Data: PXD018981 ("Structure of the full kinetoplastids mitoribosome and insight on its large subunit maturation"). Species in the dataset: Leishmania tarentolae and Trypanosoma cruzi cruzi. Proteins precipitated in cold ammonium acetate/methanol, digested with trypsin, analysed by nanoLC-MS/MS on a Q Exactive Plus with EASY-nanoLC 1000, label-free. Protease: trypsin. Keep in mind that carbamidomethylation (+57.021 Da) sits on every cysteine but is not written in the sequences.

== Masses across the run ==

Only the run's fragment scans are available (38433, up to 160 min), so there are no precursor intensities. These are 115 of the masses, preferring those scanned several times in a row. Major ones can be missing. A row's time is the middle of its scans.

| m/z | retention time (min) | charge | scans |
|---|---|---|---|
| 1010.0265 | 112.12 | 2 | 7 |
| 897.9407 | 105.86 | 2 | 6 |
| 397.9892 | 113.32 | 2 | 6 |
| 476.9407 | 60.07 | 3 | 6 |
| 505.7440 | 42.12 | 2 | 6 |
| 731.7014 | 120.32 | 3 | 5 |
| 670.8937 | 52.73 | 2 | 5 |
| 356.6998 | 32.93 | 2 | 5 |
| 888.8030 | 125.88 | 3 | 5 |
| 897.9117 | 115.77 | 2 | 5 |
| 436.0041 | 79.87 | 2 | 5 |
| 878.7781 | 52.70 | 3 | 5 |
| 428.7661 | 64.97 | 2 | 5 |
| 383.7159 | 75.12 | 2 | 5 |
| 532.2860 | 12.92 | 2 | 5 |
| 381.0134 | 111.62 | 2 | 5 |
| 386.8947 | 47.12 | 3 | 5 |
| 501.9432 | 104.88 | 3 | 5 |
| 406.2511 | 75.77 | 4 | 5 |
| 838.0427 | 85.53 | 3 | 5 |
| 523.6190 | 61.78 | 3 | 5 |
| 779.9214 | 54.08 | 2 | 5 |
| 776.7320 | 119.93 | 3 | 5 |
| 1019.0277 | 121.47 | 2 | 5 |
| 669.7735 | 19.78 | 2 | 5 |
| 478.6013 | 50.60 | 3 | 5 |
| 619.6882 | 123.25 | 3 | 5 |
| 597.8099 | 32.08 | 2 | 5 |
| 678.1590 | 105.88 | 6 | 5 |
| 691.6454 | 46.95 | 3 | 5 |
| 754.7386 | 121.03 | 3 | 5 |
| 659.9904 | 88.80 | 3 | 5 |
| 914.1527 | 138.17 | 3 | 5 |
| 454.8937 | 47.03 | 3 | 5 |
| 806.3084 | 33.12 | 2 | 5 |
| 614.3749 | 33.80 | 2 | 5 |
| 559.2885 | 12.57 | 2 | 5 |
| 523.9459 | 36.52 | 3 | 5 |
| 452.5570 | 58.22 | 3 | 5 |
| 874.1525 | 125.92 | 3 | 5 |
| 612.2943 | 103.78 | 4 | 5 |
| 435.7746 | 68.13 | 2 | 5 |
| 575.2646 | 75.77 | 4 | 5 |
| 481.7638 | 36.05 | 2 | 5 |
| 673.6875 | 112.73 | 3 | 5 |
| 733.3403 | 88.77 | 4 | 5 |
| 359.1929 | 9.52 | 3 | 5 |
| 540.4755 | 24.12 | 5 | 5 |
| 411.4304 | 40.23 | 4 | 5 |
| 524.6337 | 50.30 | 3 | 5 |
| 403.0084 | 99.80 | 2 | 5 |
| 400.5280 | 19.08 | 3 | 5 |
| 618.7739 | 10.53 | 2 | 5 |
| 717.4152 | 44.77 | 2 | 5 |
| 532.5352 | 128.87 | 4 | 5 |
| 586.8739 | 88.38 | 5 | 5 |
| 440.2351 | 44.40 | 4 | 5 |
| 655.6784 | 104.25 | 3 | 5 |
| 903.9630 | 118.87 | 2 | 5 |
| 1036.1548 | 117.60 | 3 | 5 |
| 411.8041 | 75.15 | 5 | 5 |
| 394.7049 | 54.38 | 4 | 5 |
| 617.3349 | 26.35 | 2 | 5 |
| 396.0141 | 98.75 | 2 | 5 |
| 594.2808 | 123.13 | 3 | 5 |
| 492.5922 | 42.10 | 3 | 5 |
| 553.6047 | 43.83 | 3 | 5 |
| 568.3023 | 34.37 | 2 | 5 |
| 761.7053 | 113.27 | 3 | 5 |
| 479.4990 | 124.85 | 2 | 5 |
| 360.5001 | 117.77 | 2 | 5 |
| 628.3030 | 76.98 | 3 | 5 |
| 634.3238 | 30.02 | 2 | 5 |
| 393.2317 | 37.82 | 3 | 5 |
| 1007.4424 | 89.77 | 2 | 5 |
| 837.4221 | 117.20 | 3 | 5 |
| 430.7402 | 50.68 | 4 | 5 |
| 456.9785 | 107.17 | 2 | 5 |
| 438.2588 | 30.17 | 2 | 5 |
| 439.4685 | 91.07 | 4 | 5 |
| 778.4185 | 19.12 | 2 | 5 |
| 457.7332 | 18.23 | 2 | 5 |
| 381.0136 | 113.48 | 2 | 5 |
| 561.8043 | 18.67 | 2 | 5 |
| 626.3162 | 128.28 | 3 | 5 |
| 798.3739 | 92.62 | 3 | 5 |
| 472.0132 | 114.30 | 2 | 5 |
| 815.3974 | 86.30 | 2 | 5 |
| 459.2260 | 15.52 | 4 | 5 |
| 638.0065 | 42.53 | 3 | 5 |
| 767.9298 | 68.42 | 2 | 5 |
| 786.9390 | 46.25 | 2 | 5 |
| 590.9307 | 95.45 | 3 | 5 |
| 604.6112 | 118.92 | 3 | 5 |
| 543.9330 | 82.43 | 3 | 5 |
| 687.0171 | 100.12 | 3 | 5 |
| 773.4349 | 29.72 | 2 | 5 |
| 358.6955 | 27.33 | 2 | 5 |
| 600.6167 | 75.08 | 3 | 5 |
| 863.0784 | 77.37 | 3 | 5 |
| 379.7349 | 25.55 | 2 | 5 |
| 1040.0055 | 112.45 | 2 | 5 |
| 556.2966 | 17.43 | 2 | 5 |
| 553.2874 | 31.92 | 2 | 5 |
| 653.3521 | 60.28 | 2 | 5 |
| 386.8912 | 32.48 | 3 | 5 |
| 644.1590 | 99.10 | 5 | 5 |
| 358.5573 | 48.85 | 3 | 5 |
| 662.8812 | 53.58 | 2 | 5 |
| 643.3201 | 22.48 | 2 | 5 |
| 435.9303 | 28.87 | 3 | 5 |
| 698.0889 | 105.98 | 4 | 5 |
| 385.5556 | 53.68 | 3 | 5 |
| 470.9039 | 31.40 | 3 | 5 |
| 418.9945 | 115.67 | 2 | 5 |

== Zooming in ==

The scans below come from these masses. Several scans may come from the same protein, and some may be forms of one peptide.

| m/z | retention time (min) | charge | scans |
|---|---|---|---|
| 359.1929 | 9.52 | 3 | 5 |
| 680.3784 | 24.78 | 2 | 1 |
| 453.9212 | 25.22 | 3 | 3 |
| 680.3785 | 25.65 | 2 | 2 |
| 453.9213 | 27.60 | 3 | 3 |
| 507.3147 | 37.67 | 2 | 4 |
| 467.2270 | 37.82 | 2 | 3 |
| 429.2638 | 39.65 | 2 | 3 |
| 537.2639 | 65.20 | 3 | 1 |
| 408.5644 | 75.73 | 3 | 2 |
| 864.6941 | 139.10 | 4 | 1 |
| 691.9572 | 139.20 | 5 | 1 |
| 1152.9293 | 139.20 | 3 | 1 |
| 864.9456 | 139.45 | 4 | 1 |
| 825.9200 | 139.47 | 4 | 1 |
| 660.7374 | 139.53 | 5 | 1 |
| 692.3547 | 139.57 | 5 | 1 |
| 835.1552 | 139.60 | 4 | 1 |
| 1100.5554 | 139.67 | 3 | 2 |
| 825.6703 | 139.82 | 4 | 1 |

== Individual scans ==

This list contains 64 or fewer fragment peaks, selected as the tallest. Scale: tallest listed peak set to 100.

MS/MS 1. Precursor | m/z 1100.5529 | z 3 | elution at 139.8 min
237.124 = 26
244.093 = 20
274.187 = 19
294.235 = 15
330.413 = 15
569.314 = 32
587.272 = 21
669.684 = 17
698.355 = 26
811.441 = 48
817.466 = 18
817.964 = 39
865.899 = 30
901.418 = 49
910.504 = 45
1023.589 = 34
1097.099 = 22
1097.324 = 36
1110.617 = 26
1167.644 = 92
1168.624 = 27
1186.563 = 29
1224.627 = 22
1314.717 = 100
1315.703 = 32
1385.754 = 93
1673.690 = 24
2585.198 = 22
Proposed peptides:
  NETLEKGEGIDWGTAEALAFGSLVLEGTHVR: confident, 99%
Interpreted peaks:
274.187	y2
569.314	y5
698.355	y6
811.441	y7
910.504	y8
1023.589	y9
1110.617	y10
1167.644	y11
1314.717	y12
1385.754	y13
244.093	b2
587.272	b5
901.418	b8
1186.563	b11
865.899	b16^2

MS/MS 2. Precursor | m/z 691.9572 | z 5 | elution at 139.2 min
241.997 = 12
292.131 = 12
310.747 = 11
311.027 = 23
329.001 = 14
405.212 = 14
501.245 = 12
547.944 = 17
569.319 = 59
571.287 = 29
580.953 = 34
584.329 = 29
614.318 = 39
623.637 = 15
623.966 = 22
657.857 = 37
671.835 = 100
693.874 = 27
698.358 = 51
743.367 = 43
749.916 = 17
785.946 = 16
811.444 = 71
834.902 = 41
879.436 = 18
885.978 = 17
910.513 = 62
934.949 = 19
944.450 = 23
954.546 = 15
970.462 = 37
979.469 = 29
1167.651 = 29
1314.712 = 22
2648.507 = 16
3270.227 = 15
Compared with scan 1, this peptide measures about 156.11 Da heavier. The peaks in common include that scan's y5, y6, y7, y8, y11 and y12. Moved by the same mass: that scan's b5 to 743.367 (b6 here).
Proposed peptides:
  RNETLEKGEGIDWGTAEALAFGSLVLEGTHVR: fairly confident, 90%
Interpreted peaks:
569.319	y5
698.358	y6
811.444	y7
910.513	y8
1167.651	y11
584.329	y11^2
1314.712	y12
657.857	y12^2
749.916	y14^2
501.245	b4
614.318	b5
743.367	b6
671.835	b12^2
879.436	b16^2
979.469	b18^2
834.902	b15-18^2
934.949	b17-18^2
970.462	b18-18^2
292.131	internal-FGS
405.212	internal-FGSL

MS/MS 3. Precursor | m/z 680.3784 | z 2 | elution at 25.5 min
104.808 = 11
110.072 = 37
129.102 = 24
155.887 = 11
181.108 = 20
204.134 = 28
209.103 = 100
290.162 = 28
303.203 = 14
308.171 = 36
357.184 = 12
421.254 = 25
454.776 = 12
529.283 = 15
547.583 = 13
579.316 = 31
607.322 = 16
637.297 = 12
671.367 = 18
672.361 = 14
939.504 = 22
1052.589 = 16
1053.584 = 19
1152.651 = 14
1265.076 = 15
Proposed peptides:
  HAVLHNQEKVGK: confident, 99%
Interpreted peaks:
204.134	y2
303.203	y3
939.504	y8
1052.589	y9
209.103	b2
308.171	b3
421.254	b4
672.361	b6
529.283	b9^2
607.322	b11^2
129.102	y1-18
290.162	b3-18
181.108	a2
671.367	precursor-18^2
110.072	Imm-H
1053.584	y9 isotope

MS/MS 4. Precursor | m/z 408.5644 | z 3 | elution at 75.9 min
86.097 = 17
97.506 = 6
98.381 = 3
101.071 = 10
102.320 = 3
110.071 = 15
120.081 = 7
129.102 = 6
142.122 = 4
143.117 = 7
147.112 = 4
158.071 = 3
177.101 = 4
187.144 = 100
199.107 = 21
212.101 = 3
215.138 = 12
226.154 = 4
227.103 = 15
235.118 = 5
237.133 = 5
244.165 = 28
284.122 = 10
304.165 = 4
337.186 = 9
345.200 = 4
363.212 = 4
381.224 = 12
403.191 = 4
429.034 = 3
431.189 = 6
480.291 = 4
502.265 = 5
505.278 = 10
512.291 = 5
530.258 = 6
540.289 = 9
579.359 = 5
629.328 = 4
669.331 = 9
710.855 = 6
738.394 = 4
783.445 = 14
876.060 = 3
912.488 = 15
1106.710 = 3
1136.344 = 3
Proposed peptides:
  TLPEGFVVHPK: confident, 99%
Interpreted peaks:
147.112	y1
244.165	y2
381.224	y3
480.291	y4
579.359	y5
783.445	y7
912.488	y8
505.278	y9^2
337.186	y9^3
215.138	b2
129.102	y1-18
226.154	y2-18
363.212	y3-18
187.144	a2
199.107	internal-PE-28
227.103	internal-PE
235.118	internal-HP
237.133	internal-VH
284.122	internal-PEG
304.165	internal-GFV
431.189	internal-PEGF
530.258	internal-PEGFV
629.328	internal-PEGFVV
86.097	Imm-L/I
110.071	Imm-H
120.081	Imm-F

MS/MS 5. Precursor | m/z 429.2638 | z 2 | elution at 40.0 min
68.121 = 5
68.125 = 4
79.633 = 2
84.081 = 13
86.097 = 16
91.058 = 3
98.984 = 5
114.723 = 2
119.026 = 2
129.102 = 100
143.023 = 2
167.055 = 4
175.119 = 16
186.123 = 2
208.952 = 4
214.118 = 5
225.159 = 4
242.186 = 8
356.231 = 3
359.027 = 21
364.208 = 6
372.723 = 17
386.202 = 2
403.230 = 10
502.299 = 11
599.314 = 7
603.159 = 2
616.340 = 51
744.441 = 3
Proposed peptides:
  LKNVLDR: confident, 99%
Interpreted peaks:
175.119	y1
403.230	y3
502.299	y4
616.340	y5
744.441	y6
372.723	y6^2
242.186	b2
356.231	b3
386.202	y3-17
599.314	y5-17
364.208	y6-17^2
225.159	b2-17
186.123	internal-NV-28
214.118	internal-NV
84.081	Imm-K-17
86.097	Imm-L/I

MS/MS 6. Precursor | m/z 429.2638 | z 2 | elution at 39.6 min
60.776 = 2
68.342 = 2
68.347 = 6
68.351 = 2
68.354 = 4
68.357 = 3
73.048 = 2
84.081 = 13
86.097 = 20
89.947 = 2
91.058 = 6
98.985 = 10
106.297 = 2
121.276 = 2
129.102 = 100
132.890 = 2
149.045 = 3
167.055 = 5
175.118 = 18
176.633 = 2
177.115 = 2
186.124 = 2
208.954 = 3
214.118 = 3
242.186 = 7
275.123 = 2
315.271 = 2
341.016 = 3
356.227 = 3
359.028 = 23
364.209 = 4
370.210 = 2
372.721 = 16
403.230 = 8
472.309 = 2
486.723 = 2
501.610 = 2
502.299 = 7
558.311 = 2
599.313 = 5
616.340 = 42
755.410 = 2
The same precursor as scan 5 and at about the same time. Recurring here: scan 5's b2, b3, y1, y3, y4, y5 and y6^2.
Proposed peptides:
  LKNVLDR: fairly confident, 95%
Interpreted peaks:
175.118	y1
403.230	y3
502.299	y4
616.340	y5
372.721	y6^2
242.186	b2
356.227	b3
599.313	y5-17
364.209	y6-17^2
84.081	Imm-K-17
86.097	Imm-L/I

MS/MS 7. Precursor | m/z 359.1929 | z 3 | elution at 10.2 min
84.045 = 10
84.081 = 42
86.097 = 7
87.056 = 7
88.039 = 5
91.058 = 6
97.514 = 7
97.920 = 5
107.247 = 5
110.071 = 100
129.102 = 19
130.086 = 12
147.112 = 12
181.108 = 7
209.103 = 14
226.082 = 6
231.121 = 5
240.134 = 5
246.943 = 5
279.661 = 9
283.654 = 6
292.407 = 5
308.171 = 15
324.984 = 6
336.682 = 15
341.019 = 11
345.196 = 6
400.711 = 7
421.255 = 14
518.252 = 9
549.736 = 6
Against scan 3, this peptide measures about 284.19 Da lighter. The peaks in common include scan 3's b2, b3 and b4.
Proposed peptides:
  HAVLHNQEK: confident, 99%
Interpreted peaks:
147.112	y1
518.252	y4
209.103	b2
308.171	b3
421.255	b4
279.661	b5^2
336.682	b6^2
400.711	b7^2
129.102	y1-18
130.086	y1-17
181.108	a2
84.045	Imm-E-18
84.081	Imm-K-17
86.097	Imm-L/I
87.056	Imm-N
110.071	Imm-H

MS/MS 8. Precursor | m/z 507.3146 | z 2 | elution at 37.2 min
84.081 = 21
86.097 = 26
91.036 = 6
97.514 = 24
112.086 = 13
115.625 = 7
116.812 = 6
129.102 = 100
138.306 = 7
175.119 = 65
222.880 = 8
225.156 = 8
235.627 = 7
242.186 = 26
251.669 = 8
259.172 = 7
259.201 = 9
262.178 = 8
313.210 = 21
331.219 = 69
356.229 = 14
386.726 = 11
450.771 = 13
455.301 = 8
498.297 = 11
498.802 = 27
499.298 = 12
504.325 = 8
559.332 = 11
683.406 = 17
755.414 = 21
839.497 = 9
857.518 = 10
Relative to scan 5, this peptide measures about 156.10 Da heavier. Recurring here: that scan's b2, b3 and y1. Moved by the same mass, divided by the ion's charge: that scan's y3 to 559.332 (y4 here), y6^2 to 450.771 (y7^2 here).
Proposed peptides:
  LKNVLDRR: confident, 99%
Interpreted peaks:
175.119	y1
331.219	y2
559.332	y4
386.726	y6^2
450.771	y7^2
242.186	b2
356.229	b3
455.301	b4
683.406	b6
313.210	y2-18
755.414	y6-17
225.156	b2-17
498.802	precursor-17^2
84.081	Imm-K-17
86.097	Imm-L/I
112.086	Imm-R-17

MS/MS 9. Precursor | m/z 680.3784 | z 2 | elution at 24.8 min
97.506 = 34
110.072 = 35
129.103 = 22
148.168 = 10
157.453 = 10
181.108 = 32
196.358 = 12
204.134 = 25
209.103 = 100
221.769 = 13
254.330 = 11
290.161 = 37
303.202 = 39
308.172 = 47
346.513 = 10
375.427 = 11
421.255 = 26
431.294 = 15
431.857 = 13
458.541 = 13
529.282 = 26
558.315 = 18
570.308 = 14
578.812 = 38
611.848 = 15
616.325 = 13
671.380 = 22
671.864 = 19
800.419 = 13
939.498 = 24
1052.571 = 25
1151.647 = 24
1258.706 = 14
Same precursor as scan 3. Recurring here: scan 3's b2, b3, b4, b9^2, y2, y3, y8 and y9.
Proposed peptides:
  HAVLHNQEKVGK: confident, 99%
Interpreted peaks:
204.134	y2
303.202	y3
431.294	y4
939.498	y8
1052.571	y9
1151.647	y10
611.848	y11^2
209.103	b2
308.172	b3
421.255	b4
558.315	b5
800.419	b7
529.282	b9^2
578.812	b10^2
129.103	y1-18
290.161	b3-18
570.308	b10-17^2
181.108	a2
671.380	precursor-18^2
671.864	precursor-17^2
110.072	Imm-H

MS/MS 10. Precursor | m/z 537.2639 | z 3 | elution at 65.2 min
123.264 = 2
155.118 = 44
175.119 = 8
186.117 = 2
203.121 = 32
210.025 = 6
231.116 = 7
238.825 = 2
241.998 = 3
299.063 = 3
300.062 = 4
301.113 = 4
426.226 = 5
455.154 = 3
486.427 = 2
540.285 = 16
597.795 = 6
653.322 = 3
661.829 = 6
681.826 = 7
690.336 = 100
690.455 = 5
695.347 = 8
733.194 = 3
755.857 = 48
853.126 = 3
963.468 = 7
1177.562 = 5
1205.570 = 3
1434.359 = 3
Proposed peptides:
  VMGQDVERGTFSQR: confident, 99%
Interpreted peaks:
175.119	y1
695.347	y6
426.226	y7^2
540.285	y9^2
597.795	y10^2
661.829	y11^2
690.336	y12^2
755.857	y13^2
231.116	b2
963.468	y8-17
1177.562	y10-17
681.826	y12-17^2
203.121	a2
301.113	internal-GQD

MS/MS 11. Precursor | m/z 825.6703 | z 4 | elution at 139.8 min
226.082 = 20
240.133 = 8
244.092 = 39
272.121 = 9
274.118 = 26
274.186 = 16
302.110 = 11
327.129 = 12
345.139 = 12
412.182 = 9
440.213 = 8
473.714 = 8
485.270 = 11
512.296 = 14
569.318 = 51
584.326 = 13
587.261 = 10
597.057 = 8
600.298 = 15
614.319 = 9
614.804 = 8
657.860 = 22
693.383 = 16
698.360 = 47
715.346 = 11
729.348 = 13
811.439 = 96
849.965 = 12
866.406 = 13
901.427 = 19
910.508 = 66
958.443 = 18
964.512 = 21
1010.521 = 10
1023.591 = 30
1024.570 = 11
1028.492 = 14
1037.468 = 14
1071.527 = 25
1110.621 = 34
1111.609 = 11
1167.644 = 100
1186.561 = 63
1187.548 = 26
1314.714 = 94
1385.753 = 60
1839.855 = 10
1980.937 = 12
The same neutral mass as scan 1, in a different charge state and at about the same time. Recurring here: scan 1's y6, y7, y8, y9, y10, y11, y12 and y13.
Proposed peptides:
  NETLEKGEGIDWGTAEALAFGSLVLEGTHVR: confident, 99%
Interpreted peaks:
274.186	y2
512.296	y4
569.318	y5
698.360	y6
811.439	y7
910.508	y8
1023.591	y9
1110.621	y10
1167.644	y11
584.326	y11^2
1314.714	y12
657.860	y12^2
1385.753	y13
693.383	y13^2
849.965	y16^2
964.512	y19^2
244.092	b2
345.139	b3
587.261	b5
901.427	b8
958.443	b9
1071.527	b10
1186.561	b11
226.082	b2-18
327.129	b3-18
440.213	b4-18
272.121	internal-AEA

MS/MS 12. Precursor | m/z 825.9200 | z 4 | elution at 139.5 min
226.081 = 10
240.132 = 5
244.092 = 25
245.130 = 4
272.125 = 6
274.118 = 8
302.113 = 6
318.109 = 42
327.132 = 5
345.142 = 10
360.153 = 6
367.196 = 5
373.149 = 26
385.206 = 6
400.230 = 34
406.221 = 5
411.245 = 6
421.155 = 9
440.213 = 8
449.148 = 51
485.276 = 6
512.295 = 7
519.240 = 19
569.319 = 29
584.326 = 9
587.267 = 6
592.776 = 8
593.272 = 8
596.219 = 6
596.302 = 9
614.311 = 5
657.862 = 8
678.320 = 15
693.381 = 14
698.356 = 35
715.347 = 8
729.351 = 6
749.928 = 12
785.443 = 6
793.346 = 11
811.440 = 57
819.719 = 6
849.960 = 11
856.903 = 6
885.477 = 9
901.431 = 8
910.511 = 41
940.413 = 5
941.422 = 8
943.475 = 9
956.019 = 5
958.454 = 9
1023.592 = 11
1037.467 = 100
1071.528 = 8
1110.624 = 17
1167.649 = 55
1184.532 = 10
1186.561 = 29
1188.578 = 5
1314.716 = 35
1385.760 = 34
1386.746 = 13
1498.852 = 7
Proposed peptides:
  NETLEKGEGIDWGTAEALAFGSLVLEGTHVR selected as M+1: confident, 99%
Interpreted peaks:
411.245	y3
512.295	y4
569.319	y5
698.356	y6
811.440	y7
406.221	y7^2
910.511	y8
1023.592	y9
1110.624	y10
1167.649	y11
584.326	y11^2
1314.716	y12
657.862	y12^2
1385.760	y13
693.381	y13^2
1498.852	y14
749.928	y14^2
785.443	y15^2
849.960	y16^2
885.477	y17^2
244.092	b2
345.142	b3
587.267	b5
901.431	b8
958.454	b9
1071.528	b10
1186.561	b11
715.347	b13^2
956.019	y19-17^2
226.081	b2-18
327.132	b3-18
440.213	b4-18
941.422	b9-17
678.320	b12-17^2
856.903	b16-18^2
272.125	internal-AEA
274.118	internal-DW-28
302.113	internal-DW
385.206	internal-AEAL

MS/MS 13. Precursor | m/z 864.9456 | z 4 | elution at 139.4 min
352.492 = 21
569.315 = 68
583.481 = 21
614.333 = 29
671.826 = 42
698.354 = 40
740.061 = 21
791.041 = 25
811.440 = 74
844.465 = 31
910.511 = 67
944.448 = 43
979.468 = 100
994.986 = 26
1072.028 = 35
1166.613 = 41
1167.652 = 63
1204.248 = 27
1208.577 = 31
Proposed peptides:
  RNETLEKGEGIDWGTAEALAFGSLVLEGTHVR selected as M+1: fairly confident, 90%
Interpreted peaks:
569.315	y5
698.354	y6
811.440	y7
910.511	y8
1167.652	y11
614.333	b5
671.826	b12^2
979.468	b18^2
1208.577	b23-17^2

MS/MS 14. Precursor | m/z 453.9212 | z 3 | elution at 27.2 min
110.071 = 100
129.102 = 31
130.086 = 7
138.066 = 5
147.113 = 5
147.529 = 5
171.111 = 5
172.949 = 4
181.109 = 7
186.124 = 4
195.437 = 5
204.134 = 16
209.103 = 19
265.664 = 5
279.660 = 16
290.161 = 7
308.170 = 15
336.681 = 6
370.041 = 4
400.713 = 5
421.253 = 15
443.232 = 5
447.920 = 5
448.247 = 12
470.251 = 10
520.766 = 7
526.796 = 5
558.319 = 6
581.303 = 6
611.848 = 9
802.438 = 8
The same neutral mass as scan 3, in a different charge state, but 2 min later. Recurring here: scan 3's b2, b3, b4 and y2.
Proposed peptides:
  HAVLHNQEKVGK: confident, 99%
Interpreted peaks:
147.113	y1
204.134	y2
802.438	y7
470.251	y8^2
526.796	y9^2
611.848	y11^2
209.103	b2
308.170	b3
421.253	b4
558.319	b5
279.660	b5^2
336.681	b6^2
400.713	b7^2
129.102	y1-18
130.086	y1-17
186.124	y2-18
290.161	b3-18
520.766	b9-17^2
181.109	a2
447.920	precursor-18^3
448.247	precursor-17^3
171.111	internal-AV
110.071	Imm-H

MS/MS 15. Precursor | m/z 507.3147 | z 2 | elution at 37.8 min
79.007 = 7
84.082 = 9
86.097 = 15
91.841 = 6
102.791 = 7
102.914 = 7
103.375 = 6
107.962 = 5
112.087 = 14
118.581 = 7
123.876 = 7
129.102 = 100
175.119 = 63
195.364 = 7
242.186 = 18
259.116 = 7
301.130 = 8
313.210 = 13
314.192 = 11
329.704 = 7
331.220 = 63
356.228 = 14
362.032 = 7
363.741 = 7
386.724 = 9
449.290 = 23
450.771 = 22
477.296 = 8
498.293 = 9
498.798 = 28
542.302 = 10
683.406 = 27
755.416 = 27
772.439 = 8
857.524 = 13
The same precursor as scan 8. Recurring here: scan 8's b2, b3, b6, y1, y2, y6^2 and y7^2.
Proposed peptides:
  LKNVLDRR: fairly confident, 95%
Interpreted peaks:
175.119	y1
331.220	y2
329.704	y5^2
772.439	y6
386.724	y6^2
450.771	y7^2
242.186	b2
356.228	b3
683.406	b6
313.210	y2-18
314.192	y2-17
542.302	y4-17
755.416	y6-17
498.798	precursor-17^2
84.082	Imm-K-17
86.097	Imm-L/I
112.087	Imm-R-17

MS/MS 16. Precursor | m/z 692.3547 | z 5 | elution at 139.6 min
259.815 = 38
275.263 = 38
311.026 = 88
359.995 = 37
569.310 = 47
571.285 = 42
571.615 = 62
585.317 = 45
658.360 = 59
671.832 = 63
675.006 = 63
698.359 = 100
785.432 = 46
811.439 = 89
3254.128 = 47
Proposed peptides:
  RNETLEKGEGIDWGTAEALAFGSLVLEGTHVR selected as M+2: tentative, 45%
  RN[+0.9840]ETLEKGEGIDWGTAEALAFGSLVLEGTHVR selected as M+1: doubtful, 15%
  another sequence or form: tentative, 40%
Interpreted peaks (best match):
569.310	y5
698.359	y6
811.439	y7
785.432	y15^2
671.832	b12^2

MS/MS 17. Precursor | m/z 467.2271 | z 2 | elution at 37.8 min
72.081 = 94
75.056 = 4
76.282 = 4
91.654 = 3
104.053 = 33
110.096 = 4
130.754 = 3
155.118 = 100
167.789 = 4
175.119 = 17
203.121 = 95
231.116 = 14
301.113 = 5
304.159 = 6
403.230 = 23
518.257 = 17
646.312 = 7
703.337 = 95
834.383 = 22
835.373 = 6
Proposed peptides:
  VMGQDVER: confident, 99%
Interpreted peaks:
175.119	y1
304.159	y2
403.230	y3
518.257	y4
646.312	y5
703.337	y6
834.383	y7
231.116	b2
203.121	a2
301.113	internal-GQD
72.081	Imm-V
104.053	Imm-M

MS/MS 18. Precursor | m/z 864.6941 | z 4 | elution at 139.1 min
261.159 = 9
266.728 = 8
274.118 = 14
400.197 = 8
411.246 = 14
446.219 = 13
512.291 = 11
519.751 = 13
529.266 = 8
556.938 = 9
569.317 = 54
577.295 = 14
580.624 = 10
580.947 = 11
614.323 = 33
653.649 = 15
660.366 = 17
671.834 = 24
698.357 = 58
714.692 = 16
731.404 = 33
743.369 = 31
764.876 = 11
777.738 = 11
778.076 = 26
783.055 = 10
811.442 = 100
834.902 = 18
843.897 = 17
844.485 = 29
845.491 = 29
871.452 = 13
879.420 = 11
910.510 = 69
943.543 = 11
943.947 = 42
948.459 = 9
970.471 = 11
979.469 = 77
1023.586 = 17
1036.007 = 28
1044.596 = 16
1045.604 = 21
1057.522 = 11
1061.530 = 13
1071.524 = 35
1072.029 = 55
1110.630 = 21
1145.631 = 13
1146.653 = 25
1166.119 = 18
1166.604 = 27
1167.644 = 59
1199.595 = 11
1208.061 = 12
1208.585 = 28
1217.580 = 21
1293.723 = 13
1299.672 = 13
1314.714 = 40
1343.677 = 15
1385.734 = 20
The same neutral mass as scan 2, in a different charge state and at about the same time. Recurring here: scan 2's b16^2, b18^2, y5, y6, y7, y8, y11 and y12.
Proposed peptides:
  RNETLEKGEGIDWGTAEALAFGSLVLEGTHVR: confident, 99%
Interpreted peaks:
411.246	y3
512.291	y4
569.317	y5
698.357	y6
811.442	y7
910.510	y8
1023.586	y9
1110.630	y10
1167.644	y11
1314.714	y12
1385.734	y13
400.197	b3
614.323	b5
743.369	b6
871.452	b7
1057.522	b9
529.266	b9^2
671.834	b12^2
764.876	b13^2
843.897	b15^2
879.420	b16^2
943.947	b17^2
979.469	b18^2
1036.007	b19^2
1071.524	b20^2
714.692	b20^3
1061.530	b30^3
834.902	b15-18^2
970.471	b18-18^2
1208.061	b23-18^2
1208.585	b23-17^2
1072.029	b20^2 isotope

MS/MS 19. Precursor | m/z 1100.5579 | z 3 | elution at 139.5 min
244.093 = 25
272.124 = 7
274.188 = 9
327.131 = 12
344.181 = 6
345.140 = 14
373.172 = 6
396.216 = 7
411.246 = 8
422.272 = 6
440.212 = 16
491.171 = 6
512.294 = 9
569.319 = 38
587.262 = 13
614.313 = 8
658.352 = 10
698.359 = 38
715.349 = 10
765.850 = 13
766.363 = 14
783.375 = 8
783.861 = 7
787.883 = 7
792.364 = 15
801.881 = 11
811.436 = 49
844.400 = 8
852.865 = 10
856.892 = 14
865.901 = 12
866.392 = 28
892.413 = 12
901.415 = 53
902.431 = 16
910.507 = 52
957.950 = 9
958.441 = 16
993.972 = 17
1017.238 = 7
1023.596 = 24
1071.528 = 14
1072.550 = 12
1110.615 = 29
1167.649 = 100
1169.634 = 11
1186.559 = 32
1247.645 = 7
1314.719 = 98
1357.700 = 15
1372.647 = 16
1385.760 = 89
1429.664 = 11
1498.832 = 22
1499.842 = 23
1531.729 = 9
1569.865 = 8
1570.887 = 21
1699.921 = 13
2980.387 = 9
Same neutral mass as scan 11, in a different charge state and at about the same time. Recurring here: scan 11's y6, y7, y8, y9, y10, y11, y12 and y13.
Proposed peptides:
  NETLEKGEGIDWGTAEALAFGSLVLEGTHVR: confident, 99%
Interpreted peaks:
274.188	y2
411.246	y3
512.294	y4
569.319	y5
698.359	y6
811.436	y7
910.507	y8
1023.596	y9
1110.615	y10
1167.649	y11
1314.719	y12
1385.760	y13
1498.832	y14
1569.865	y15
244.093	b2
345.140	b3
587.262	b5
715.349	b6
901.415	b8
958.441	b9
1071.528	b10
1186.559	b11
1372.647	b12
1429.664	b13
765.850	b14^2
865.901	b16^2
957.950	b18^2
327.131	b3-18
440.212	b4-18
792.364	b15-18^2
856.892	b16-18^2
892.413	b17-18^2
272.124	internal-AEA
344.181	internal-ETL
373.172	internal-TAEA
1499.842	y14 isotope

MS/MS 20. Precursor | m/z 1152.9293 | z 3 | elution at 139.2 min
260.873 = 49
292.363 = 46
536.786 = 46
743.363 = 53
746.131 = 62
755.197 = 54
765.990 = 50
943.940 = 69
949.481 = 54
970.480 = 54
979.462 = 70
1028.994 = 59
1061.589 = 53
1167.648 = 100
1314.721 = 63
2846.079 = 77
Proposed peptides:
  RNETLEKGEGIDWGTAEALAFGSLVLEGTHVR selected as M+1: tentative, 60%
  another sequence or form: tentative, 40%
Interpreted peaks:
1167.648	y11
1314.721	y12
743.363	b6
943.940	b17^2
979.462	b18^2

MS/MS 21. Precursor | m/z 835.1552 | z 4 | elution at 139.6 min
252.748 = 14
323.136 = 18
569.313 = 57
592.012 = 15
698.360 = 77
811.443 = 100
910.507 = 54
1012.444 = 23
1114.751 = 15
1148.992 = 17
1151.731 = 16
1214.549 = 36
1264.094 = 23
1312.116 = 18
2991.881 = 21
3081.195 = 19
Proposed peptides:
  NETLEKGEGIDWGTAEALAFGSLVLEGTHVR + a calcium ion in place of two protons (+37.947 Da) (site open): tentative, 40%
  another sequence or form: tentative, 60%
Interpreted peaks:
569.313	y5
698.360	y6
811.443	y7
910.507	y8
1312.116	y25^2
1012.444	b19^2
1214.549	b23^2
1264.094	b24^2
1148.992	b22-18^2

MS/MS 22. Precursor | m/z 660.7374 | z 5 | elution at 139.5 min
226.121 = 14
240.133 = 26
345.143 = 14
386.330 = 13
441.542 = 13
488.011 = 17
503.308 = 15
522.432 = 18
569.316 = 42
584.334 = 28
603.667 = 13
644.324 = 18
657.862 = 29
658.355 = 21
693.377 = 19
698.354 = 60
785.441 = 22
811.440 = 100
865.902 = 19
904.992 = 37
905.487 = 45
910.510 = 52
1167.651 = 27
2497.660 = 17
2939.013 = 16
The same neutral mass as scan 19, at another charge and at about the same time. Shared peaks include that scan's b3, b16^2, y5, y6, y7, y8 and y11.
Proposed peptides:
  NETLEKGEGIDWGTAEALAFGSLVLEGTHVR: fairly confident, 90%
Interpreted peaks:
569.316	y5
698.354	y6
811.440	y7
910.510	y8
1167.651	y11
584.334	y11^2
657.862	y12^2
693.377	y13^2
785.441	y15^2
345.143	b3
865.902	b16^2

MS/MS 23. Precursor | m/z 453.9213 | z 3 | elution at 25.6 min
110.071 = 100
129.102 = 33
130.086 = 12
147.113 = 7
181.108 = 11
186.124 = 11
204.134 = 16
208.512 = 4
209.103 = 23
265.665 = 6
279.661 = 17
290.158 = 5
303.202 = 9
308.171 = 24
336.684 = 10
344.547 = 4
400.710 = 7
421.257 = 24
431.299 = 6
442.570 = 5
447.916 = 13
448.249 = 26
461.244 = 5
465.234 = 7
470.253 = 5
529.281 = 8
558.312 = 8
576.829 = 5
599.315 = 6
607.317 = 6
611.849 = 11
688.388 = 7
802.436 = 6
Same neutral mass as scan 3, at another charge and at about the same time. The peaks in common include scan 3's b2, b3, b4, b9^2, b11^2, y2 and y3.
Proposed peptides:
  HAVLHNQEKVGK: confident, 99%
Interpreted peaks:
147.113	y1
204.134	y2
303.202	y3
431.299	y4
688.388	y6
802.436	y7
470.253	y8^2
611.849	y11^2
209.103	b2
308.171	b3
421.257	b4
558.312	b5
279.661	b5^2
336.684	b6^2
400.710	b7^2
465.234	b8^2
529.281	b9^2
607.317	b11^2
129.102	y1-18
130.086	y1-17
186.124	y2-18
461.244	y8-18^2
290.158	b3-18
181.108	a2
447.916	precursor-18^3
448.249	precursor-17^3
110.071	Imm-H

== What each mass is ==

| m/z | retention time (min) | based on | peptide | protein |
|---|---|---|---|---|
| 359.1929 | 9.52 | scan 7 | HAVLHNQEK | oxoglutarate dehydrogenase (succinyl-transferring) (A0A2V2WJP5) |
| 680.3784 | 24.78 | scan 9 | HAVLHNQEKVGK | oxoglutarate dehydrogenase (succinyl-transferring) (A0A2V2WJP5) |
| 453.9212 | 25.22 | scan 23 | HAVLHNQEKVGK | oxoglutarate dehydrogenase (succinyl-transferring) (A0A2V2WJP5) |
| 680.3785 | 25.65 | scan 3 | HAVLHNQEKVGK | oxoglutarate dehydrogenase (succinyl-transferring) (A0A2V2WJP5) |
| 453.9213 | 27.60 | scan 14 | HAVLHNQEKVGK | oxoglutarate dehydrogenase (succinyl-transferring) (A0A2V2WJP5) |
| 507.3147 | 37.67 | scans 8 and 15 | LKNVLDRR | oxoglutarate dehydrogenase (succinyl-transferring) (A0A2V2WJP5) |
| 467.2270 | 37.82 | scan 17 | VMGQDVER | oxoglutarate dehydrogenase (succinyl-transferring) (A0A2V2WJP5) |
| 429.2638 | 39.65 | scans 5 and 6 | LKNVLDR | oxoglutarate dehydrogenase (succinyl-transferring) (A0A2V2WJP5) |
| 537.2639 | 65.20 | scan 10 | VMGQDVERGTFSQR | oxoglutarate dehydrogenase (succinyl-transferring) (A0A2V2WJP5) |
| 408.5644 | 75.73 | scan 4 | TLPEGFVVHPK | oxoglutarate dehydrogenase (succinyl-transferring) (A0A2V2WJP5) |
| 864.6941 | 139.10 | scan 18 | RNETLEKGEGIDWGTAEALAFGSLVLEGTHVR | oxoglutarate dehydrogenase (succinyl-transferring) (A0A2V2WJP5) |
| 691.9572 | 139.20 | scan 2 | RNETLEKGEGIDWGTAEALAFGSLVLEGTHVR | oxoglutarate dehydrogenase (succinyl-transferring) (A0A2V2WJP5) |
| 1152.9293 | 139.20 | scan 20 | RNETLEKGEGIDWGTAEALAFGSLVLEGTHVR selected as M+1 (uncertain) | oxoglutarate dehydrogenase (succinyl-transferring) (A0A2V2WJP5), if the peptide is right |
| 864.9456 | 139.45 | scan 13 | RNETLEKGEGIDWGTAEALAFGSLVLEGTHVR selected as M+1 | oxoglutarate dehydrogenase (succinyl-transferring) (A0A2V2WJP5) |
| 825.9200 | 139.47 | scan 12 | NETLEKGEGIDWGTAEALAFGSLVLEGTHVR selected as M+1 | oxoglutarate dehydrogenase (succinyl-transferring) (A0A2V2WJP5) |
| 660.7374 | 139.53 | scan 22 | NETLEKGEGIDWGTAEALAFGSLVLEGTHVR | oxoglutarate dehydrogenase (succinyl-transferring) (A0A2V2WJP5) |
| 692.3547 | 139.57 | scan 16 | RNETLEKGEGIDWGTAEALAFGSLVLEGTHVR selected as M+2 (only a guess) | oxoglutarate dehydrogenase (succinyl-transferring) (A0A2V2WJP5), if the peptide is right |
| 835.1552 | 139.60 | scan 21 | NETLEKGEGIDWGTAEALAFGSLVLEGTHVR with a calcium ion in place of two protons (+37.947 Da) (unlocalised) (only a guess) | oxoglutarate dehydrogenase (succinyl-transferring) (A0A2V2WJP5), if the peptide is right |
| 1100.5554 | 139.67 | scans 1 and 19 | NETLEKGEGIDWGTAEALAFGSLVLEGTHVR | oxoglutarate dehydrogenase (succinyl-transferring) (A0A2V2WJP5) |
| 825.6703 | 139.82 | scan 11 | NETLEKGEGIDWGTAEALAFGSLVLEGTHVR | oxoglutarate dehydrogenase (succinyl-transferring) (A0A2V2WJP5) |

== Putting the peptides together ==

- Scans 1, 2, 3, 4, 5, 6, 7, 8, 9, 10, 11, 12, 13, 14, 15, 17, 18, 19, 22 and 23: 9 peptides of oxoglutarate dehydrogenase (succinyl-transferring) (C3747_85g203, A0A2V2WJP5, Trypanosoma cruzi). These scans cover residues 626-701 of its 1006 residues. Scans 16, 20 and 21 may belong here too.